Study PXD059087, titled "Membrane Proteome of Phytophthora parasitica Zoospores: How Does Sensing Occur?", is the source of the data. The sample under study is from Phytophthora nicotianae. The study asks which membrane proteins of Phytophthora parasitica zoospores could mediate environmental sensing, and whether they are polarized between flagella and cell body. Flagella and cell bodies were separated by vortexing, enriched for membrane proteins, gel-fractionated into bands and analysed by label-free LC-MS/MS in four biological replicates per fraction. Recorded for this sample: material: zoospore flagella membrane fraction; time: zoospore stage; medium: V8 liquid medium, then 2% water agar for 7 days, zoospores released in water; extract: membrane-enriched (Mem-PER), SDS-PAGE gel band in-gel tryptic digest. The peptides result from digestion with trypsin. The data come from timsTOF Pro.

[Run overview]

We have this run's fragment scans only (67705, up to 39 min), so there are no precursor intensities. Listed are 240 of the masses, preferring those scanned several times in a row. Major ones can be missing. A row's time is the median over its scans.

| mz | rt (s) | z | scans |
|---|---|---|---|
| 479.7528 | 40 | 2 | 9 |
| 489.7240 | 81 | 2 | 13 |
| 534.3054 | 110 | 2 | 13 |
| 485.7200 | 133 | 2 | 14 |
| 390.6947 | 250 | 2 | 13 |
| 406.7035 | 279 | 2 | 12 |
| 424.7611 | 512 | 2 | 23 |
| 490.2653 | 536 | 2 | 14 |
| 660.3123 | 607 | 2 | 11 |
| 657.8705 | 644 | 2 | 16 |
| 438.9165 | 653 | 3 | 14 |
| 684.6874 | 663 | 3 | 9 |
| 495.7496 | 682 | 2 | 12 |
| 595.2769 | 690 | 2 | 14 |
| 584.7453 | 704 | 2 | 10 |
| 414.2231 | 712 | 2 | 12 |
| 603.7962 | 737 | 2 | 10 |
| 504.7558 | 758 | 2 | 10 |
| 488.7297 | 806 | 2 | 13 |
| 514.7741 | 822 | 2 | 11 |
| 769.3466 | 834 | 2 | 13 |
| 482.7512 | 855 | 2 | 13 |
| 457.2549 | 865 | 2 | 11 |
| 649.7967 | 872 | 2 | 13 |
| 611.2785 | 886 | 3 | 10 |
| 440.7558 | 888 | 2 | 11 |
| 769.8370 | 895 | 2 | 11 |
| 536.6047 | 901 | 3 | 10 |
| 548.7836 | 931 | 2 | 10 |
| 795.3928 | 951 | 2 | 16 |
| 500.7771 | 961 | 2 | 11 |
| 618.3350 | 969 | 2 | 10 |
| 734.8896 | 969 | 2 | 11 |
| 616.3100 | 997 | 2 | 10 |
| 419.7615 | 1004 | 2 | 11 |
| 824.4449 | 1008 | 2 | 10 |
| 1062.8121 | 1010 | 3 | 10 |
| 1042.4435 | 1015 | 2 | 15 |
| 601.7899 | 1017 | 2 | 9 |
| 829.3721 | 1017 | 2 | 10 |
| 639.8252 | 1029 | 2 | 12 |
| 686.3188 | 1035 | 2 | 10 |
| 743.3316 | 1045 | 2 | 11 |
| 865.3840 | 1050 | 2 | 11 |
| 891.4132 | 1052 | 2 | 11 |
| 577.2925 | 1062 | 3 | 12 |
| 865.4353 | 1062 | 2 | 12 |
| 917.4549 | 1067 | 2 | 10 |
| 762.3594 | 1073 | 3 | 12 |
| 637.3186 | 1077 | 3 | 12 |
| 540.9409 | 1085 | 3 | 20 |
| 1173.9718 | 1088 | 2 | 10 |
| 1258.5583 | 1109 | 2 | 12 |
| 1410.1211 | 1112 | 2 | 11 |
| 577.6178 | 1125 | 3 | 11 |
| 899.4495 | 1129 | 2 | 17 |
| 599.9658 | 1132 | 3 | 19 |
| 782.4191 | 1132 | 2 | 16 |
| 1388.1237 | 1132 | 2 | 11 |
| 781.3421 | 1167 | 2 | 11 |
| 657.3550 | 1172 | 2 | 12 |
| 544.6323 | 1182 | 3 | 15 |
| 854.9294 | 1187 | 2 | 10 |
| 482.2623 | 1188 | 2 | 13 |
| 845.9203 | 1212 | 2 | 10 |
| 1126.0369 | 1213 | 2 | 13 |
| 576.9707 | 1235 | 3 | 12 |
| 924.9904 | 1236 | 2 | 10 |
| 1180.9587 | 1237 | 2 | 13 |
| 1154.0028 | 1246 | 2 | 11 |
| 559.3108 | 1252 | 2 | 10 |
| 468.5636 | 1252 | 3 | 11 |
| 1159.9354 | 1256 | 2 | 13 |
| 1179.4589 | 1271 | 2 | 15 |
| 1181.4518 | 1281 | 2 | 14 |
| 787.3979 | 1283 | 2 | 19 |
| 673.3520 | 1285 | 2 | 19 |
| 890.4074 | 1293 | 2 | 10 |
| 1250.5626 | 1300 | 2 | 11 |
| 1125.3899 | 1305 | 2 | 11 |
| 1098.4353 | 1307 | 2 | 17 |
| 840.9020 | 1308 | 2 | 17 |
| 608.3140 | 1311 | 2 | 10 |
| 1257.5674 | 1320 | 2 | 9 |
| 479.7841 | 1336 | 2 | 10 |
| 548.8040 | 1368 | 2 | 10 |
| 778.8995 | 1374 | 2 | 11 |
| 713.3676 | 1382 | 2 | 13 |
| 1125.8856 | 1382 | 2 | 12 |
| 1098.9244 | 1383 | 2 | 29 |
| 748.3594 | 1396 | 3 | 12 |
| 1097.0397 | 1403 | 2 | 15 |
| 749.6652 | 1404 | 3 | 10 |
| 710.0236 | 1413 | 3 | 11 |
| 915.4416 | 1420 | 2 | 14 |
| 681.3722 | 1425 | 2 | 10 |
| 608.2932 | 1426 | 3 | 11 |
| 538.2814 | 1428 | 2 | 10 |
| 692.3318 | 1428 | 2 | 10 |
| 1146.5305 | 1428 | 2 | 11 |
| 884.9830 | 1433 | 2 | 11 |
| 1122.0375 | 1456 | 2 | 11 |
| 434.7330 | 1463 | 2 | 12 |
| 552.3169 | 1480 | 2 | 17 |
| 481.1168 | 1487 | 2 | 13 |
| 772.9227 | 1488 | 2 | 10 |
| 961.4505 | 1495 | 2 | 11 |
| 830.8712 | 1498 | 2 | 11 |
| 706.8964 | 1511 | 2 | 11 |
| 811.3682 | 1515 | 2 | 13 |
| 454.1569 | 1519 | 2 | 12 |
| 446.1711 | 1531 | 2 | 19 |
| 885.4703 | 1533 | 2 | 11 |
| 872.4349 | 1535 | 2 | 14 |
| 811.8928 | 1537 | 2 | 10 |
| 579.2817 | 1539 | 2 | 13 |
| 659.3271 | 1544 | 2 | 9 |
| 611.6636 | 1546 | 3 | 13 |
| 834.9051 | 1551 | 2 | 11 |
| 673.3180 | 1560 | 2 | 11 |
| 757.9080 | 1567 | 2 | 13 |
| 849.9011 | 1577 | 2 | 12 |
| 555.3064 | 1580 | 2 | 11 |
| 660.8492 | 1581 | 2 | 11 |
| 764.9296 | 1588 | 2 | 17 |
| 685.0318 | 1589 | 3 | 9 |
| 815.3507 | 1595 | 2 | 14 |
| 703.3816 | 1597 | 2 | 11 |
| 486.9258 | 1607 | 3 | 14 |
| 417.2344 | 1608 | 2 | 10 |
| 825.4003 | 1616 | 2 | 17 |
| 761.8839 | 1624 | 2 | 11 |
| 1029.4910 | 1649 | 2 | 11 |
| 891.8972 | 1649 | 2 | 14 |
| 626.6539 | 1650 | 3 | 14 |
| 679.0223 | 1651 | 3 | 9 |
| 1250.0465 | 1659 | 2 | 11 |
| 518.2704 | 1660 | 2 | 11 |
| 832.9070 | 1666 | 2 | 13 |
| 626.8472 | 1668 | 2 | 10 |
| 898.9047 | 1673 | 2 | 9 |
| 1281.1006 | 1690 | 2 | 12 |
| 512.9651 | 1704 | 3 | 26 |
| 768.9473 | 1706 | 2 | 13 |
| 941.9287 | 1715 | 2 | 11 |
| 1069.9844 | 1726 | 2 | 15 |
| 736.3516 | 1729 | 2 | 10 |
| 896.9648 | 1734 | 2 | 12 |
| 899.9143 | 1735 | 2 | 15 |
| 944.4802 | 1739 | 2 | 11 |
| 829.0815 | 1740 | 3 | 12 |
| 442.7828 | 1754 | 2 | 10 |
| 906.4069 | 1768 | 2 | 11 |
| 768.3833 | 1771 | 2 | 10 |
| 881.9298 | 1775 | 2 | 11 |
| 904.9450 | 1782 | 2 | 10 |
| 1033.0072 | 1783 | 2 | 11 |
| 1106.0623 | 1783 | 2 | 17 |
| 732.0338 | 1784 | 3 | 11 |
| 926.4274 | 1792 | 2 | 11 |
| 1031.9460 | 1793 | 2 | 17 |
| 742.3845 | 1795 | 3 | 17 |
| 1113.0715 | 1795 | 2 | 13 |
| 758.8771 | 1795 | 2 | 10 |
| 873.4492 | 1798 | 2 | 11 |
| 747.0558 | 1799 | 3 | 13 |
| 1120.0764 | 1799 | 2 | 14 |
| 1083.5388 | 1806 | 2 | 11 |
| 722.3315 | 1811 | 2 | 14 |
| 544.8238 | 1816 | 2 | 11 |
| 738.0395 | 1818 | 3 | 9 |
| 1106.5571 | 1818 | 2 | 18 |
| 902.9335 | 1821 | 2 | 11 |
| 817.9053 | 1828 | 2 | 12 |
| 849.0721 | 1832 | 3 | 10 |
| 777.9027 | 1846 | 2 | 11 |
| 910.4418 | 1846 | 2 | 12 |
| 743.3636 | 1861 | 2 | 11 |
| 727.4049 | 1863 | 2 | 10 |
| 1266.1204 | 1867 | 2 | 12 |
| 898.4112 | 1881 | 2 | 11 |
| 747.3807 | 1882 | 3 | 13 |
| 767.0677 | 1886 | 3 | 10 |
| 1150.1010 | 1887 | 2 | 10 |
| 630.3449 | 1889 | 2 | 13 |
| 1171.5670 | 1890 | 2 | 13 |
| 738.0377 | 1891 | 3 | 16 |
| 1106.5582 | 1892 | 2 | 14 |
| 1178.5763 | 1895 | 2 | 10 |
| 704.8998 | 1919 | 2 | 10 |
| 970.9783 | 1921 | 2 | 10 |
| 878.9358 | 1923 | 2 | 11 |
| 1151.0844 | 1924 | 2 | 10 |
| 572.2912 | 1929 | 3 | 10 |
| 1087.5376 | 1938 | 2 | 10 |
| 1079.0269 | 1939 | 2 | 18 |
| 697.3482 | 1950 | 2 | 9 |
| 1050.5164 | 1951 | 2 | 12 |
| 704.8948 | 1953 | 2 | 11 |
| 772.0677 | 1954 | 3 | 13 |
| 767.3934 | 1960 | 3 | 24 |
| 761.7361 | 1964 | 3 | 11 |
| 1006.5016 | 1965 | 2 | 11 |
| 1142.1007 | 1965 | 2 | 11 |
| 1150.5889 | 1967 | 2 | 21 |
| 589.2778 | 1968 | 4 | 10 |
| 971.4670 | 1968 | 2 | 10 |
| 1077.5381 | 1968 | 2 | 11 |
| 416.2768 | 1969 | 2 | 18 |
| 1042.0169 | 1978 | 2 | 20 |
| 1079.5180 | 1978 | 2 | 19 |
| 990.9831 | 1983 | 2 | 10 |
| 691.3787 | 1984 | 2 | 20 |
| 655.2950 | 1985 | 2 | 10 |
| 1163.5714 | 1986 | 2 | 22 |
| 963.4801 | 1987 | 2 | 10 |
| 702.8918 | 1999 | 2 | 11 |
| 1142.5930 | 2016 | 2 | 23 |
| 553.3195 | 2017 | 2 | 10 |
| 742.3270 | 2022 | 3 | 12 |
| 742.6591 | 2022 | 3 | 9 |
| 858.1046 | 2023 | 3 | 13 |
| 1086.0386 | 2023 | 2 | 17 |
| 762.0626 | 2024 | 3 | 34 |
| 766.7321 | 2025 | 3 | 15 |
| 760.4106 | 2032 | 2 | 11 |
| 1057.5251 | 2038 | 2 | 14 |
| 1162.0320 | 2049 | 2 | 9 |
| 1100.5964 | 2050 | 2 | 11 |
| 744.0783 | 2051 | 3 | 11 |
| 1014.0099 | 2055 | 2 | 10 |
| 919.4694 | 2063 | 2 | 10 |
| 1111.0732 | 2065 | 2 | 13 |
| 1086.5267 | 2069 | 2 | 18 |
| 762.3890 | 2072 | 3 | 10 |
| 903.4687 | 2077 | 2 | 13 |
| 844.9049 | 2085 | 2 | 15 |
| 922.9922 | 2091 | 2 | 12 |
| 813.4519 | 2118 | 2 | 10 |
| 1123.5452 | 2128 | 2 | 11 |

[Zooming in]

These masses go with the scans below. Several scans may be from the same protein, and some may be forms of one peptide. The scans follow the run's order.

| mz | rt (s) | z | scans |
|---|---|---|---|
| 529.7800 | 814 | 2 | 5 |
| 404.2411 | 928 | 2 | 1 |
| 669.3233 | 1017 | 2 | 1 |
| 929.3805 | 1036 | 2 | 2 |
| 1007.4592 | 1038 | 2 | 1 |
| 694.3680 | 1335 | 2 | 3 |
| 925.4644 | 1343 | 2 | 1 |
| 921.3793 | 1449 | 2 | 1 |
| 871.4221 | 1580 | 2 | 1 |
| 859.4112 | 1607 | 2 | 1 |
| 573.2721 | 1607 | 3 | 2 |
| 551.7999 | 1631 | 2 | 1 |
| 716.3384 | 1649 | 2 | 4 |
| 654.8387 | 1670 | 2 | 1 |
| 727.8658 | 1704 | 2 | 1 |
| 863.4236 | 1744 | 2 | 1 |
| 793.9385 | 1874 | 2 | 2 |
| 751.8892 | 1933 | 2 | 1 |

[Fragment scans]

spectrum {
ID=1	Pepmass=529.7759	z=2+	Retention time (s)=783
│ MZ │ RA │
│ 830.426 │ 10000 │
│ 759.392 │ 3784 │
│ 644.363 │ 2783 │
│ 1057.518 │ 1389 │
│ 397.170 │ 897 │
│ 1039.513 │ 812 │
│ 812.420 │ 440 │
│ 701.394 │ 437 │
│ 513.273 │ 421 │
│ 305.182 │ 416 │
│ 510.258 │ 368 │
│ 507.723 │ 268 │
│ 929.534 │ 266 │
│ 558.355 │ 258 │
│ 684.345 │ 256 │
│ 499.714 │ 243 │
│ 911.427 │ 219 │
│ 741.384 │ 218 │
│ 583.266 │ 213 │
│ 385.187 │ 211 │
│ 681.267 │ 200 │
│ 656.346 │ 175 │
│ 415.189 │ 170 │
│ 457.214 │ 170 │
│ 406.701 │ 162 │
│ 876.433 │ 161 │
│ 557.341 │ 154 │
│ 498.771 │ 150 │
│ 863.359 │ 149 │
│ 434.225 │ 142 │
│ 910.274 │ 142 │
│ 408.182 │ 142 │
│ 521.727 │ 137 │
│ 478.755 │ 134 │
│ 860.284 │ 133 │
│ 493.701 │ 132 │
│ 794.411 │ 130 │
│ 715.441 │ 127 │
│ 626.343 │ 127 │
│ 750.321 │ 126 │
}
Best hit: EVADLPEGTK [confident]
Identified fragments:
mz,ion
305.182,y(3)
397.170,b(4)-H2O
434.225,y(4)
510.258,b(5)-H2O
513.273,y(5)-H2O
644.363,y(6)
741.384,y(7)-H2O
759.392,y(7)
812.420,y(8)-H2O
830.426,y(8)

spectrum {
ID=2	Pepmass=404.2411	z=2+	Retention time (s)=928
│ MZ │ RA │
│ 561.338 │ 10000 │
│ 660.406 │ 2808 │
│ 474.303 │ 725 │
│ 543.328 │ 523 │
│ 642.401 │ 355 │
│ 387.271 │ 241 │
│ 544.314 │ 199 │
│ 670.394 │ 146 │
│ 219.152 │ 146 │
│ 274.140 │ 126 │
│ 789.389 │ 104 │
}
Best hit: FVSSVIR [confident]
Identified fragments:
mz,ion
219.152,a(2)
274.140,int. VSS
387.271,y(3)
474.303,y(4)
543.328,y(5)-H2O
544.314,y(5)-NH3
561.338,y(5)
642.401,y(6)-H2O
660.406,y(6)

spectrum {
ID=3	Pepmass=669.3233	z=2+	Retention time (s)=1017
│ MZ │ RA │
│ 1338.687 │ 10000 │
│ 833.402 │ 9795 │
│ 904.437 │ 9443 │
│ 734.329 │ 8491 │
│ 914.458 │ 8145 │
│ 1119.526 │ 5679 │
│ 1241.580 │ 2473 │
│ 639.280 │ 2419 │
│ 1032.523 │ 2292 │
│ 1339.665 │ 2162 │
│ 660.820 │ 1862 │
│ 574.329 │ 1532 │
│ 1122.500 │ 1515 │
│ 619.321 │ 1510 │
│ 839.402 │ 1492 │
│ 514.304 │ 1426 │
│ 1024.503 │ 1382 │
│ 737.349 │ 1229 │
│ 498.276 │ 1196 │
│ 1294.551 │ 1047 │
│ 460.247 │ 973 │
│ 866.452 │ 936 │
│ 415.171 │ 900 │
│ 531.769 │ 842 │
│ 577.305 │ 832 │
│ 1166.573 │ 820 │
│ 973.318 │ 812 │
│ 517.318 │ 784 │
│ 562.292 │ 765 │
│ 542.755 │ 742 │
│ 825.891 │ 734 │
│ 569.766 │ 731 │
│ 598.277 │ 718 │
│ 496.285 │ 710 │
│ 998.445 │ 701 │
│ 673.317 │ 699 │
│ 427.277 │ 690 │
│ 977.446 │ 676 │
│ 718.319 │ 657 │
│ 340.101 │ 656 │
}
Best hit: AFSQAVDDTVER [fairly confident]
Identified fragments:
mz,ion
660.820,p-NH3++
734.329,y(6)
833.402,y(7)
904.437,y(8)
1119.526,y(10)

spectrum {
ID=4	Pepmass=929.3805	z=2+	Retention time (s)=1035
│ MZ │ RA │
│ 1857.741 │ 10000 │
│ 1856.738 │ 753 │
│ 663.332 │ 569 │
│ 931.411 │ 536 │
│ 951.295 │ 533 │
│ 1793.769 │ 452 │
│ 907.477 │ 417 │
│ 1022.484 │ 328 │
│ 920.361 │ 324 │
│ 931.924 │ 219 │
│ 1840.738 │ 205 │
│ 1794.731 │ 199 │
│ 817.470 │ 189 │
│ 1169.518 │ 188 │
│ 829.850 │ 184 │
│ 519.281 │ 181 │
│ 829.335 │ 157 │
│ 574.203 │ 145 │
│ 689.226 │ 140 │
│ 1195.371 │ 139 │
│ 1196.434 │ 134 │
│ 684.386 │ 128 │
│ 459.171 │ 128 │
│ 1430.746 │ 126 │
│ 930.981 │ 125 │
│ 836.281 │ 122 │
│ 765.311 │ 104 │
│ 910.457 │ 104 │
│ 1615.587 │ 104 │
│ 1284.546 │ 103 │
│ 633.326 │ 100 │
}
Best hit: AEEEDDM[Oxidation]DPFGSTSSPK [confident]
Identified fragments:
mz,ion
459.171,b(4)
519.281,y(5)
574.203,b(5)
663.332,y(7)
689.226,b(6)
829.335,y(15)++
920.361,p-H2O++
951.295,b(8)
1022.484,y(10)
1169.518,y(11)
1284.546,y(12)
1857.741,p

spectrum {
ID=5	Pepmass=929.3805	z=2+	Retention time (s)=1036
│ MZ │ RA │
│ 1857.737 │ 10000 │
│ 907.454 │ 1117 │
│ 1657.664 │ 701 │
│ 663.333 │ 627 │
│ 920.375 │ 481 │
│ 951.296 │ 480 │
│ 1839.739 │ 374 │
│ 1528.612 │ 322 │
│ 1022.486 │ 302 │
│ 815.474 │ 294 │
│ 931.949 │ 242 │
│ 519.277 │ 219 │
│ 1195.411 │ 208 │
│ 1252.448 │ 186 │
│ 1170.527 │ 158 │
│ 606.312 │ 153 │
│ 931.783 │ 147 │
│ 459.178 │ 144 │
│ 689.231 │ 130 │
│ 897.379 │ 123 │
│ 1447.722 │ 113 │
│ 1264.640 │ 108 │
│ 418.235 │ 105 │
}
The same precursor as scan 4 and at about the same time. The peaks in common include scan 4's b(4), b(6), b(8), y(5), y(7) and y(10).
Best hit: AEEEDDM[Oxidation]DPFGSTSSPK [confident]
Identified fragments:
mz,ion
418.235,y(4)
459.178,b(4)
519.277,y(5)
606.312,y(6)
663.333,y(7)
689.231,b(6)
897.379,p-CH4SO++
907.454,y(9)
920.375,p-H2O++
951.296,b(8)
1022.486,y(10)
1195.411,b(10)
1252.448,b(11)
1528.612,y(14)
1657.664,y(15)
1857.737,p

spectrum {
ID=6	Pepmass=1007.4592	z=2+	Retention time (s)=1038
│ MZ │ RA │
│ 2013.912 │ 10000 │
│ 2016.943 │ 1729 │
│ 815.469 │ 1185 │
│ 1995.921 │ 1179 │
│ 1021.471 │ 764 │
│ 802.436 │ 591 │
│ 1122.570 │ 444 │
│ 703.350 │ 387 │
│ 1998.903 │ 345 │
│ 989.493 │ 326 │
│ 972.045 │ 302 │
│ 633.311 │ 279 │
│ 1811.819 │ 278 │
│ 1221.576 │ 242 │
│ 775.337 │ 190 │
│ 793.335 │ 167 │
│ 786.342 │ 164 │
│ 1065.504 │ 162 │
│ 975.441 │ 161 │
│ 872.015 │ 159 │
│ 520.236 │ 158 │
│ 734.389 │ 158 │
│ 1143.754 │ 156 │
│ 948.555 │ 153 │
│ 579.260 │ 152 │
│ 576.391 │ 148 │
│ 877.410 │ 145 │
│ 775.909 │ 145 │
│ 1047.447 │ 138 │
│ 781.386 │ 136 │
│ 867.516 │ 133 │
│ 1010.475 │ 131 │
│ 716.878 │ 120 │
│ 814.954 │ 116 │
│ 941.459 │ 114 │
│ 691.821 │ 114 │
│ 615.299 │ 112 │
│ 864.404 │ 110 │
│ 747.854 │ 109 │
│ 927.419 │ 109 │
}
Best hit: TTTSELC[Carbamidomethyl]TVGSC[Propionamide]EPTSAAK [doubtful]
Identified fragments:
mz,ion
615.299,b(6)-H2O
633.311,b(6)
703.350,y(7)
747.854,y(14)++
775.337,b(7)-H2O
793.335,b(7)
877.410,y(8)
975.441,b(9)-H2O
1021.471,y(10)
1221.576,y(12)
1811.819,y(17)
2013.912,p

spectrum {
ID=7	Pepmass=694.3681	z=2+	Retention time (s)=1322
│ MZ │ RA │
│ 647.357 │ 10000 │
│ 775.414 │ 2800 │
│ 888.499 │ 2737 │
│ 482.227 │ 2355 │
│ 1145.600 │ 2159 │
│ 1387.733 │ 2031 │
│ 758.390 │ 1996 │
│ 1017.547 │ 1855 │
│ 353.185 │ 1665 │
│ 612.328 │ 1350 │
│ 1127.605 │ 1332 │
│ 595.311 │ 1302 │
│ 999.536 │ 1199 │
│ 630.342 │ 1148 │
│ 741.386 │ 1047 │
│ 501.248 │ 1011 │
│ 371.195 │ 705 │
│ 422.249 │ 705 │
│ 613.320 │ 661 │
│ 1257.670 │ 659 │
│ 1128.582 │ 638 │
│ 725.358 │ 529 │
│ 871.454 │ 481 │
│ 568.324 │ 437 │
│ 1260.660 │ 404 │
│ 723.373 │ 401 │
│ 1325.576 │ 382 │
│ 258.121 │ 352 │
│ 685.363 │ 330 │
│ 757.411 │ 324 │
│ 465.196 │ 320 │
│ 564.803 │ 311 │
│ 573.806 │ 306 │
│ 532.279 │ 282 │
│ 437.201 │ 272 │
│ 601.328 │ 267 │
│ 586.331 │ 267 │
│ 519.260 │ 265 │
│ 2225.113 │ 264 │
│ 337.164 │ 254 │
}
Best hit: ELQELQPQFQK [confident]
Identified fragments:
mz,ion
353.185,b(3)-H2O
371.195,b(3)
422.249,y(3)
482.227,b(4)-H2O
501.248,int. QPQF
595.311,b(5)-H2O
613.320,b(5)
647.357,y(5)
685.363,p-H2O++
723.373,b(6)-H2O
741.386,b(6)
758.390,y(6)-NH3
775.414,y(6)
888.499,y(7)
999.536,y(8)-H2O
1017.547,y(8)
1127.605,y(9)-H2O
1128.582,y(9)-NH3
1145.600,y(9)
1387.733,p

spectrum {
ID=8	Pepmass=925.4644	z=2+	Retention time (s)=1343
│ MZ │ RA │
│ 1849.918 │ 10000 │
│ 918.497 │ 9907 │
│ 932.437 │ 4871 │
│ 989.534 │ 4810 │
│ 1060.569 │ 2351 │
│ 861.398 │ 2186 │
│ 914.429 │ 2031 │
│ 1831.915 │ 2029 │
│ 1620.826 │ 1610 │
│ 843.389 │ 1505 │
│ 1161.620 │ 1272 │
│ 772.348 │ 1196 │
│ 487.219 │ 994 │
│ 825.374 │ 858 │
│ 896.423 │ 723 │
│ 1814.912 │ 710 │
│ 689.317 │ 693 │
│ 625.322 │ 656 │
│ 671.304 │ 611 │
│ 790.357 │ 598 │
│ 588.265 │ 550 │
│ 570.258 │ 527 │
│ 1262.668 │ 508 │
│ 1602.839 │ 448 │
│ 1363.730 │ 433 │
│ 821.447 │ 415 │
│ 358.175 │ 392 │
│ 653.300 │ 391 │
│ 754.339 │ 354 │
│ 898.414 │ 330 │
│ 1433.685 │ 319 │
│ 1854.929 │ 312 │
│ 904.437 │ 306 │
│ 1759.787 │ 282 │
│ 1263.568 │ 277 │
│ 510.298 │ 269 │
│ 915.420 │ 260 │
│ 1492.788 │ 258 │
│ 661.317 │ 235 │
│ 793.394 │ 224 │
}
Best hit: TQQETTTAAPPVDYSLK [confident]
Identified fragments:
mz,ion
358.175,b(3)
487.219,b(4)
510.298,y(4)
570.258,b(5)-H2O
588.265,b(5)
625.322,y(5)
661.317,a(6)
671.304,b(6)-H2O
689.317,b(6)
772.348,b(7)-H2O
790.357,b(7)
821.447,y(7)
843.389,b(8)-H2O
861.398,b(8)
904.437,a(9)
914.429,b(9)-H2O
915.420,b(9)-NH3
918.497,y(8)
932.437,b(9)
989.534,y(9)
1060.569,y(10)
1161.620,y(11)
1262.668,y(12)
1363.730,y(13)
1620.826,y(15)
1849.918,p

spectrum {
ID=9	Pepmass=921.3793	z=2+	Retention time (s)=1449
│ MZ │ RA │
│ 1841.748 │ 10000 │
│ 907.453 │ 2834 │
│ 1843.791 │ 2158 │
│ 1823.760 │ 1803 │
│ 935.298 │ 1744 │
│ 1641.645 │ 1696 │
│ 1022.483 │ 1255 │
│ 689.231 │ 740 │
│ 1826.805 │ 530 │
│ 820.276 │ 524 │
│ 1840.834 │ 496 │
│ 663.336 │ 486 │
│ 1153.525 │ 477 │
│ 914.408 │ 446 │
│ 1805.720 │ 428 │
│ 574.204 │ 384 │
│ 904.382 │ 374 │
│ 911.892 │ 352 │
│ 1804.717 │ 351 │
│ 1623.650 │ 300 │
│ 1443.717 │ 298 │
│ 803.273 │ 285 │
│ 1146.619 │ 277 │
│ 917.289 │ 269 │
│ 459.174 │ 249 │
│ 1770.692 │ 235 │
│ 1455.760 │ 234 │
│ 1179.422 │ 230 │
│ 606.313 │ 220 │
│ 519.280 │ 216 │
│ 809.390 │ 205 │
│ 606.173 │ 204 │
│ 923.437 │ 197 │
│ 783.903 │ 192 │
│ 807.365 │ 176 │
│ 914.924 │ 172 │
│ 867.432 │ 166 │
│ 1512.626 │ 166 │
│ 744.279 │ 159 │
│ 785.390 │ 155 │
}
Against scan 4, the neutral mass is about 16.00 Da lighter. The peaks in common include scan 4's b(4), b(5), b(6), y(5), y(7) and y(10). Moved by the same mass: scan 4's b(8) to 935.298, y(11) to 1153.525.
Best hit: AEEEDDMDPFGSTSSPK [confident]
Identified fragments:
mz,ion
459.174,b(4)
519.280,y(5)
574.204,b(5)
606.313,y(6)
663.336,y(7)
689.231,b(6)
820.276,b(7)
907.453,y(9)
917.289,b(8)-H2O
935.298,b(8)
1022.483,y(10)
1153.525,y(11)
1179.422,b(10)
1512.626,y(14)
1623.650,y(15)-H2O
1841.748,p

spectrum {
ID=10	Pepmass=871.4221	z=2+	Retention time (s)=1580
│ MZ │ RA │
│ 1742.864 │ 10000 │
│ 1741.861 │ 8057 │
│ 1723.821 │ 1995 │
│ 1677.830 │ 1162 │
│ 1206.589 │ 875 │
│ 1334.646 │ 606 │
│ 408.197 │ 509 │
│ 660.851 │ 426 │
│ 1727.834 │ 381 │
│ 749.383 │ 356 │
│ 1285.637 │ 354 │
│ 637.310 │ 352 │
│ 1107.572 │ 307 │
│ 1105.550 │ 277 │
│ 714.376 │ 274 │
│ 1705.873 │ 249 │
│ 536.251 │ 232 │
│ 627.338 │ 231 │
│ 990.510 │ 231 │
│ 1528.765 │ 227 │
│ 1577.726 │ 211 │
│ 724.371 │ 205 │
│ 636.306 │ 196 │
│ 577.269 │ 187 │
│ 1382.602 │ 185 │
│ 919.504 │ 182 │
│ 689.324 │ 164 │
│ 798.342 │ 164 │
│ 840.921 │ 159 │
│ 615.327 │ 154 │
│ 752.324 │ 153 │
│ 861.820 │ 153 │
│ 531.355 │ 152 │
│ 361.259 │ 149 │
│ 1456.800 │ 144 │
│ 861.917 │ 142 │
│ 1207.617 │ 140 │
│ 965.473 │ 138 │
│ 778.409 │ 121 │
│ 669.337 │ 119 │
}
Best hit: M[Oxidation]FLQTDSEENVATLK [fairly confident]
Identified fragments:
mz,ion
408.197,b(3)
531.355,y(5)
536.251,b(4)
637.310,b(5)
724.371,y(13)++
752.324,b(6)
990.510,y(9)
1105.550,y(10)
1206.589,y(11)
1334.646,y(12)
1577.726,b(14)-H2O

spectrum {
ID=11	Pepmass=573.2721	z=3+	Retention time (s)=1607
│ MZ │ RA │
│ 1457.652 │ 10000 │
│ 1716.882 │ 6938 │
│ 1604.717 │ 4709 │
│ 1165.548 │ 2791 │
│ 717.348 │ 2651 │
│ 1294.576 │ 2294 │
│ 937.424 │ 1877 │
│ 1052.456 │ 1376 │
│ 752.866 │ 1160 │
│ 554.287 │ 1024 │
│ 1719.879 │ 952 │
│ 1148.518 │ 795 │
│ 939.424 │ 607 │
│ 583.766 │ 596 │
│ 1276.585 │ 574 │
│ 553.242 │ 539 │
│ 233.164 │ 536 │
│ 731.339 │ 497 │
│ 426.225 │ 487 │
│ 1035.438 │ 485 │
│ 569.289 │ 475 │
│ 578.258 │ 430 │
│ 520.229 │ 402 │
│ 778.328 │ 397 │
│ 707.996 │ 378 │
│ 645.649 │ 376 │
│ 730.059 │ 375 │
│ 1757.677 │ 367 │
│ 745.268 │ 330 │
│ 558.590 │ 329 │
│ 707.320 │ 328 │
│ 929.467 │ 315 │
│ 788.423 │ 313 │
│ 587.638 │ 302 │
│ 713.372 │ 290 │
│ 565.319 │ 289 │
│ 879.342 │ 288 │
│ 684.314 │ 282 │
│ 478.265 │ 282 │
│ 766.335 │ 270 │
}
Best hit: IFYELDGYYQNHR [confident]
Identified fragments:
mz,ion
233.164,a(2)
426.225,y(3)
554.287,y(4)
717.348,y(5)
937.424,y(7)
1035.438,y(8)-NH3
1052.456,y(8)
1148.518,y(9)-NH3
1165.548,y(9)
1276.585,y(10)-H2O
1294.576,y(10)
1457.652,y(11)
1604.717,y(12)

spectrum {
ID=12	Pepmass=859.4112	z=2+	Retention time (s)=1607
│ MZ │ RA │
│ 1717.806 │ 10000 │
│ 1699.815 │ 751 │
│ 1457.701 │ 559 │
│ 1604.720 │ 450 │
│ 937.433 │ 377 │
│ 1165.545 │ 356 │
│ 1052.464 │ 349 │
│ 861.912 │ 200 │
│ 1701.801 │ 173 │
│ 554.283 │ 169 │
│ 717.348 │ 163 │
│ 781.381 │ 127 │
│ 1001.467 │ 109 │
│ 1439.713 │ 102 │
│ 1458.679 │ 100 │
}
The same neutral mass as scan 11, in a different charge state and at about the same time. The peaks in common include scan 11's y(4), y(5), y(7), y(8), y(9) and y(12).
Best hit: IFYELDGYYQNHR [confident]
Identified fragments:
mz,ion
554.283,y(4)
717.348,y(5)
781.381,b(6)
937.433,y(7)
1001.467,b(8)
1052.464,y(8)
1165.545,y(9)
1604.720,y(12)
1717.806,p

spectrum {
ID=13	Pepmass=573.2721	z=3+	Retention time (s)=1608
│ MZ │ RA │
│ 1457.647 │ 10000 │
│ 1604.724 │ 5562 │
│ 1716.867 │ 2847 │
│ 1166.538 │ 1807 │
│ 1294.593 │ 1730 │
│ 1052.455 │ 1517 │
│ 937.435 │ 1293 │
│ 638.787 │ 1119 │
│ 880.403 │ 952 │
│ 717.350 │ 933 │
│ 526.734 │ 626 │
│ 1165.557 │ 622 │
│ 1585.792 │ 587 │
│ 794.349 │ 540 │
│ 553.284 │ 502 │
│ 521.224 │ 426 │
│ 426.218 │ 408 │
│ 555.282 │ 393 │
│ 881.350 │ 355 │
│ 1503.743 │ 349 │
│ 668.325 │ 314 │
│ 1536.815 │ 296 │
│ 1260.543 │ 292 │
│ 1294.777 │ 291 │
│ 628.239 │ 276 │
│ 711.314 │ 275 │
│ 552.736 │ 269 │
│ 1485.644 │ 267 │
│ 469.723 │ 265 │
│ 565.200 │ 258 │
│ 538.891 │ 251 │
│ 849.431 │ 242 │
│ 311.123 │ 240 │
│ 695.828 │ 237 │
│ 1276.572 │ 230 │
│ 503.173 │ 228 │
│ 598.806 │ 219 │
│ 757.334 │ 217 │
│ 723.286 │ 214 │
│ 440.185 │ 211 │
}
Same precursor as scan 11 and at about the same time. Recurring here: that scan's y(3), y(5), y(7), y(8), y(9), y(10), y(11) and y(12).
Best hit: IFYELDGYYQNHR [confident]
Identified fragments:
mz,ion
426.218,y(3)
440.185,int. FYE
521.224,int. YELD
526.734,y(8)++
638.787,y(10)-H2O++
717.350,y(5)
794.349,y(12)-NH3++
880.403,y(6)
937.435,y(7)
1052.455,y(8)
1165.557,y(9)
1276.572,y(10)-H2O
1294.593,y(10)
1457.647,y(11)
1604.724,y(12)

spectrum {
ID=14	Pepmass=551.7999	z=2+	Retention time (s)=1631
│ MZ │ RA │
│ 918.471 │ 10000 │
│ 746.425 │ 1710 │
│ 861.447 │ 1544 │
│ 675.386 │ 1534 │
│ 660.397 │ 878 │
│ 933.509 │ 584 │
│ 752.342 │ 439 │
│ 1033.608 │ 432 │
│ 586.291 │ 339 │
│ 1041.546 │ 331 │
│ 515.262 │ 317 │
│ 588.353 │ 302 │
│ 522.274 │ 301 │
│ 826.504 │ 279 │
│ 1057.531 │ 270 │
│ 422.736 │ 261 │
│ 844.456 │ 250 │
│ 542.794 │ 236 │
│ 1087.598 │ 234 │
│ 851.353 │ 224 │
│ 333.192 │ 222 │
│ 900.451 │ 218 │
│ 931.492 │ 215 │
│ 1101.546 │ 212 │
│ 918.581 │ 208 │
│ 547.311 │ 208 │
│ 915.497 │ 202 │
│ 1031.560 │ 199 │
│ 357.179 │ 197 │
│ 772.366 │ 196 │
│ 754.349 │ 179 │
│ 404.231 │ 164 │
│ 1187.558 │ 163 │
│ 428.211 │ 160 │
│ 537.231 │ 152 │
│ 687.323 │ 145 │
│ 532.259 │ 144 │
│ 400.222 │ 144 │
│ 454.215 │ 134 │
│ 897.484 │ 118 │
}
Best hit: ALGDASALAWK [confident]
Identified fragments:
mz,ion
333.192,y(2)
357.179,b(4)
400.222,a(5)
404.231,y(3)
428.211,b(5)
542.794,p-H2O++
586.291,b(7)
588.353,y(5)
675.386,y(6)
746.425,y(7)
861.447,y(8)
900.451,y(9)-H2O
918.471,y(9)
1031.560,y(10)

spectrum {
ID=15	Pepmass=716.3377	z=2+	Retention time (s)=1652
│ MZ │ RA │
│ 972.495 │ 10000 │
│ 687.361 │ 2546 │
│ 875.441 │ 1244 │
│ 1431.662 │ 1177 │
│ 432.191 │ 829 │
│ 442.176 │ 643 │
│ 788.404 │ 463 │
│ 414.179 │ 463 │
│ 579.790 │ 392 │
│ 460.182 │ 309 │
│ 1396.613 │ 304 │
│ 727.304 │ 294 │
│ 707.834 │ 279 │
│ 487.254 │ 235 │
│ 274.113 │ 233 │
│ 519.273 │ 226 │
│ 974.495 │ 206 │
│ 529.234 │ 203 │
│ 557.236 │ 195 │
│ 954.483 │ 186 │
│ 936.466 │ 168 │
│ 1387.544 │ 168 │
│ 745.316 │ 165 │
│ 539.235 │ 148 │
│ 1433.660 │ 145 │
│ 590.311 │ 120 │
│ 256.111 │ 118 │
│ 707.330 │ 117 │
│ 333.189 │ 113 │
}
Best hit: ADSWPSTPAWTGR [confident]
Identified fragments:
mz,ion
333.189,y(3)
432.191,a(4)
442.176,b(4)-H2O
460.182,b(4)
519.273,y(4)
539.235,b(5)-H2O
557.236,b(5)
579.790,y(10)++
590.311,y(5)
687.361,y(6)
707.330,p-H2O++
707.834,p-NH3++
727.304,b(7)-H2O
745.316,b(7)
788.404,y(7)
875.441,y(8)
954.483,y(9)-H2O
972.495,y(9)
1431.662,p

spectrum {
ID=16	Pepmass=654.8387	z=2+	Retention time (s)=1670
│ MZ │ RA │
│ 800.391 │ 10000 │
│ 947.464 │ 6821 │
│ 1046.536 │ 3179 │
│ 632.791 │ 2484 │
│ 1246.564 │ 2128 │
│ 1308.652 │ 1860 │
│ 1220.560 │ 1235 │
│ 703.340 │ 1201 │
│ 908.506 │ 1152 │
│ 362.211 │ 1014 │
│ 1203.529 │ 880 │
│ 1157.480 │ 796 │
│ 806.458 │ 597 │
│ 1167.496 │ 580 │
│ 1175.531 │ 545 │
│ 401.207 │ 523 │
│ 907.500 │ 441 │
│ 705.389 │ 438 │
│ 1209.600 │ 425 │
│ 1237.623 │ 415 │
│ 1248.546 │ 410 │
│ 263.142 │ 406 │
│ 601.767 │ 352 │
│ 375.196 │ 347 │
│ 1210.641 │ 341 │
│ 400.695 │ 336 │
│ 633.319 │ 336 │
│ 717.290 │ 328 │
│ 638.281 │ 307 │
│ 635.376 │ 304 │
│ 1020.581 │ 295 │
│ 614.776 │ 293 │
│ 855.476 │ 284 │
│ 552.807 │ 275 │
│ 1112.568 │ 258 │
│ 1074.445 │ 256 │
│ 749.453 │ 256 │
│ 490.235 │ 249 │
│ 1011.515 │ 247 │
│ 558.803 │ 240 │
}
Best hit: VYVFPNVDAER [confident]
Identified fragments:
mz,ion
263.142,b(2)
362.211,b(3)
375.196,y(3)
400.695,y(7)++
490.235,y(4)
703.340,y(6)
800.391,y(7)
947.464,y(8)
1046.536,y(9)
1209.600,y(10)

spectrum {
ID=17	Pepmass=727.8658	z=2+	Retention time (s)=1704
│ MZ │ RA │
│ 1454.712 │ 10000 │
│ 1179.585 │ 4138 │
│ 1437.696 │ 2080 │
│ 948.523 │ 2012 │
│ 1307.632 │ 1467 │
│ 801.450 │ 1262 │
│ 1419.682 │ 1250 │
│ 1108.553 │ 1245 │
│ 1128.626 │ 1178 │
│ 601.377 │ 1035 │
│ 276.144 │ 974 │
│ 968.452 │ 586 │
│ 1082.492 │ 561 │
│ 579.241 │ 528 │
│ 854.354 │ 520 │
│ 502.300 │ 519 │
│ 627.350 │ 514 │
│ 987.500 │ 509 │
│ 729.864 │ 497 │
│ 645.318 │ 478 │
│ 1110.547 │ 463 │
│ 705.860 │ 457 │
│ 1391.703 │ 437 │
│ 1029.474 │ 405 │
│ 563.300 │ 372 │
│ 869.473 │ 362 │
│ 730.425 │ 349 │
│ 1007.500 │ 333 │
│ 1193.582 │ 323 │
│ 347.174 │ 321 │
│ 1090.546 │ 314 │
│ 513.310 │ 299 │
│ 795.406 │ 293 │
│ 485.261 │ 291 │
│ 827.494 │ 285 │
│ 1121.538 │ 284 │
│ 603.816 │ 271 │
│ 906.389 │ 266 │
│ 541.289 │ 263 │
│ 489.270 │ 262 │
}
Best hit: FQAC[Carbamidomethyl]FAEVQLNK [confident]
Identified fragments:
mz,ion
347.174,b(3)
502.300,y(4)
601.377,y(5)
645.318,y(11)-H2O++
801.450,y(7)
854.354,b(7)
948.523,y(8)
1090.546,y(9)-H2O
1108.553,y(9)
1179.585,y(10)
1307.632,y(11)
1454.712,p

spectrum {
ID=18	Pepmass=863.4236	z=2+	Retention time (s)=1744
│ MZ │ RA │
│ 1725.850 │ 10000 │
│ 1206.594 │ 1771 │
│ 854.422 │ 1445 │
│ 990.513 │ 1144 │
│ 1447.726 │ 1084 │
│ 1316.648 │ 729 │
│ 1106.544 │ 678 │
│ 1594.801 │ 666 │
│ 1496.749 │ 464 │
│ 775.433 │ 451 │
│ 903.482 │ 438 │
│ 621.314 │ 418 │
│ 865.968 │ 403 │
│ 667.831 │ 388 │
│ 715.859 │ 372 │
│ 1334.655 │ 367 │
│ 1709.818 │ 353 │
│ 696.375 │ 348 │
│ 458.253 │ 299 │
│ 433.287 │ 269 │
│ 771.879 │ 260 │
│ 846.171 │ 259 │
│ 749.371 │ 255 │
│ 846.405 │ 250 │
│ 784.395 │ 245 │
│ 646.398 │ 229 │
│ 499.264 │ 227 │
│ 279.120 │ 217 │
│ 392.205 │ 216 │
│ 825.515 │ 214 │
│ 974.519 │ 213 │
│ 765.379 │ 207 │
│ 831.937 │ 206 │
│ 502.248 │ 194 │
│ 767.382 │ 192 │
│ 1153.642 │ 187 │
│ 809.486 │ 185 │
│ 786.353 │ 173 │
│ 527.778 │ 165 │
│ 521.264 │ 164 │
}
Against scan 10, the neutral mass is about 16.00 Da lighter. Shared peaks include scan 10's y(9), y(11) and y(12). Shifted by that mass: scan 10's b(3) to 392.205, b(5) to 621.314.
Best hit: MFLQTDSEENVATLK [confident]
Identified fragments:
mz,ion
279.120,b(2)
392.205,b(3)
502.248,b(4)-H2O
621.314,b(5)
667.831,y(12)++
715.859,y(13)-NH3++
854.422,p-H2O++
903.482,y(8)
990.513,y(9)
1206.594,y(11)
1316.648,y(12)-H2O
1334.655,y(12)
1447.726,y(13)
1594.801,y(14)
1725.850,p

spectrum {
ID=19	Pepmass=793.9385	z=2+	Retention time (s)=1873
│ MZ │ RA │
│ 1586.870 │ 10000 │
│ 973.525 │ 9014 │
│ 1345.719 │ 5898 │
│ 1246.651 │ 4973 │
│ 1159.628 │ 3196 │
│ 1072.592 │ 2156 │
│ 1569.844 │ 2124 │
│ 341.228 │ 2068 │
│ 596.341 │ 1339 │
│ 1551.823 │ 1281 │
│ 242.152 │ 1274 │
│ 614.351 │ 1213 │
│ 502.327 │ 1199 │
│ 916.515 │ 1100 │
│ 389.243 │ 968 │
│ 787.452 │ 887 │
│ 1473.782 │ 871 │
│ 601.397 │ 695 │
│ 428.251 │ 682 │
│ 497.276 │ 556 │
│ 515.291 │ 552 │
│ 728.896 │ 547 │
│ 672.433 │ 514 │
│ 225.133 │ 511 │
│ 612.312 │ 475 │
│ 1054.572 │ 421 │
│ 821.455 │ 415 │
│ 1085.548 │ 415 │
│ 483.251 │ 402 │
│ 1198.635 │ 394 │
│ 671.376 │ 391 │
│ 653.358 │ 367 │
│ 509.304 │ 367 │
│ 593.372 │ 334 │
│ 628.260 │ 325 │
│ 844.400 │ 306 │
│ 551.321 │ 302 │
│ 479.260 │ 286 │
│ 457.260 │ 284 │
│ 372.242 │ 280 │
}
Best hit: LQVSSVGEDAVIELK [confident]
Identified fragments:
mz,ion
242.152,b(2)
389.243,y(3)
428.251,b(4)
497.276,b(5)-H2O
502.327,y(4)
515.291,b(5)
596.341,b(6)-H2O
601.397,y(5)
614.351,b(6)
653.358,b(7)-H2O
671.376,b(7)
672.433,y(6)
728.896,y(14)-NH3++
787.452,y(7)
916.515,y(8)
973.525,y(9)
1054.572,y(10)-H2O
1072.592,y(10)
1085.548,b(11)
1159.628,y(11)
1198.635,b(12)
1246.651,y(12)
1345.719,y(13)
1473.782,y(14)
1586.870,p

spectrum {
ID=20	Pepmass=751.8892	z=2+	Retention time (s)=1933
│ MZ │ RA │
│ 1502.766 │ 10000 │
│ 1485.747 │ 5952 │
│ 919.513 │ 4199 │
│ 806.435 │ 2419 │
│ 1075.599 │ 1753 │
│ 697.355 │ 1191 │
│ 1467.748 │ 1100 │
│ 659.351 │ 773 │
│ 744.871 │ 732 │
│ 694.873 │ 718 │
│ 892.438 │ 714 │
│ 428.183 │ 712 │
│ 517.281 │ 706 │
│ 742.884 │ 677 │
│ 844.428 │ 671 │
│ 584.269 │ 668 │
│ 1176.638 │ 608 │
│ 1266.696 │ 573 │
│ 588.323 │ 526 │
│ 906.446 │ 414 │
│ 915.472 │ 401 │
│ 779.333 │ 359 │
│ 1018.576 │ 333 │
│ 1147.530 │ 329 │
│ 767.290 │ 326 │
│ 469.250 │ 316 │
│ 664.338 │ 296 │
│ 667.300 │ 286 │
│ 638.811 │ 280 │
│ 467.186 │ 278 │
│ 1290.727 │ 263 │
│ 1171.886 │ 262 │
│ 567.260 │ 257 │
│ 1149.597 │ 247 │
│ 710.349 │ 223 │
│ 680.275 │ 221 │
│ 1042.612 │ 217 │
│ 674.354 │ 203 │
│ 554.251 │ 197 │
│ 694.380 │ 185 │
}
Best hit: DPNTGVLFAAC[Carbamidomethyl]PIK [confident]
Identified fragments:
mz,ion
428.183,b(4)
467.186,b(5)-H2O
517.281,y(4)
584.269,b(6)
588.323,y(5)
659.351,y(6)
694.380,y(13)++
697.355,b(7)
742.884,p-H2O++
806.435,y(7)
844.428,b(8)
915.472,b(9)
919.513,y(8)
1018.576,y(9)
1075.599,y(10)
1176.638,y(11)
1502.766,p

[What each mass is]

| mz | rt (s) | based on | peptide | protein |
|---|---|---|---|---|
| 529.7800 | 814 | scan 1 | EVADLPEGTK | Heat shock protein STI1 (W2NWE3) |
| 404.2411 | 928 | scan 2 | FVSSVIR | ALA-interacting subunit (W2KXQ4) |
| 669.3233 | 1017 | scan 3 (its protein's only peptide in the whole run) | AFSQAVDDTVER | Uncharacterized protein (W2NB74) (rests on one peptide) |
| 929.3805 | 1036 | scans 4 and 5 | AEEEDDM[Oxidation]DPFGSTSSPK | NECAP PHear domain-containing protein (W2GJZ6) |
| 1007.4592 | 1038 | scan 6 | TTTSELC[Carbamidomethyl]TVGSC[Propionamide]EPTSAAK (only a guess) | ALA-interacting subunit (W2KXQ4), if the peptide is right |
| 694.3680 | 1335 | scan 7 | ELQELQPQFQK | Heat shock protein STI1 (W2NWE3) |
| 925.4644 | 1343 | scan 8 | TQQETTTAAPPVDYSLK | NECAP PHear domain-containing protein (W2GJZ6) |
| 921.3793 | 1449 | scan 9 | AEEEDDMDPFGSTSSPK | NECAP PHear domain-containing protein (W2GJZ6) |
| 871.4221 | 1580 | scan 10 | M[Oxidation]FLQTDSEENVATLK | Heat shock protein STI1 (W2NWE3) |
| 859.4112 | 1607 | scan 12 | IFYELDGYYQNHR | ALA-interacting subunit (W2KXQ4) |
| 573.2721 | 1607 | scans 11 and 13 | IFYELDGYYQNHR | ALA-interacting subunit (W2KXQ4) |
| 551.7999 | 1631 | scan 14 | ALGDASALAWK | ALA-interacting subunit (W2KXQ4) |
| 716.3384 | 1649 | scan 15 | ADSWPSTPAWTGR | NECAP PHear domain-containing protein (W2GJZ6) |
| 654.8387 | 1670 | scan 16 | VYVFPNVDAER | Uncharacterized protein (A0A0W8BVY0) |
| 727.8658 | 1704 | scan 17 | FQAC[Carbamidomethyl]FAEVQLNK | Uncharacterized protein (A0A0W8BVY0) |
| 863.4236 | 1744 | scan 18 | MFLQTDSEENVATLK | Heat shock protein STI1 (W2NWE3) |
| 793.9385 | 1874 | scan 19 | LQVSSVGEDAVIELK | NECAP PHear domain-containing protein (W2GJZ6) |
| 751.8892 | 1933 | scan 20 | DPNTGVLFAAC[Carbamidomethyl]PIK | NECAP PHear domain-containing protein (W2GJZ6) |

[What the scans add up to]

- Scans 1, 7, 10 and 18: 3 peptides of Heat shock protein STI1 (AM587_10009626, W2NWE3). These scans cover residues 148-158, 186-195 and 203-217 of its 256 residues.
- Scans 2, 11, 12, 13 and 14: 3 peptides of ALA-interacting subunit (L917_11693, W2KXQ4). These scans cover residues 180-192, 194-200 and 449-459 of its 462 residues. Scan 6 may belong here too.
- Scans 4, 5, 8, 9, 15, 19 and 20: 5 peptides of NECAP PHear domain-containing protein (L914_11242, W2GJZ6). These scans cover residues 32-73, 134-150 and 169-185 of its 212 residues.
- Scans 16 and 17: 2 peptides of Uncharacterized protein (AM587_10008354, A0A0W8BVY0). These scans cover residues 30-40 and 91-102 of its 587 residues.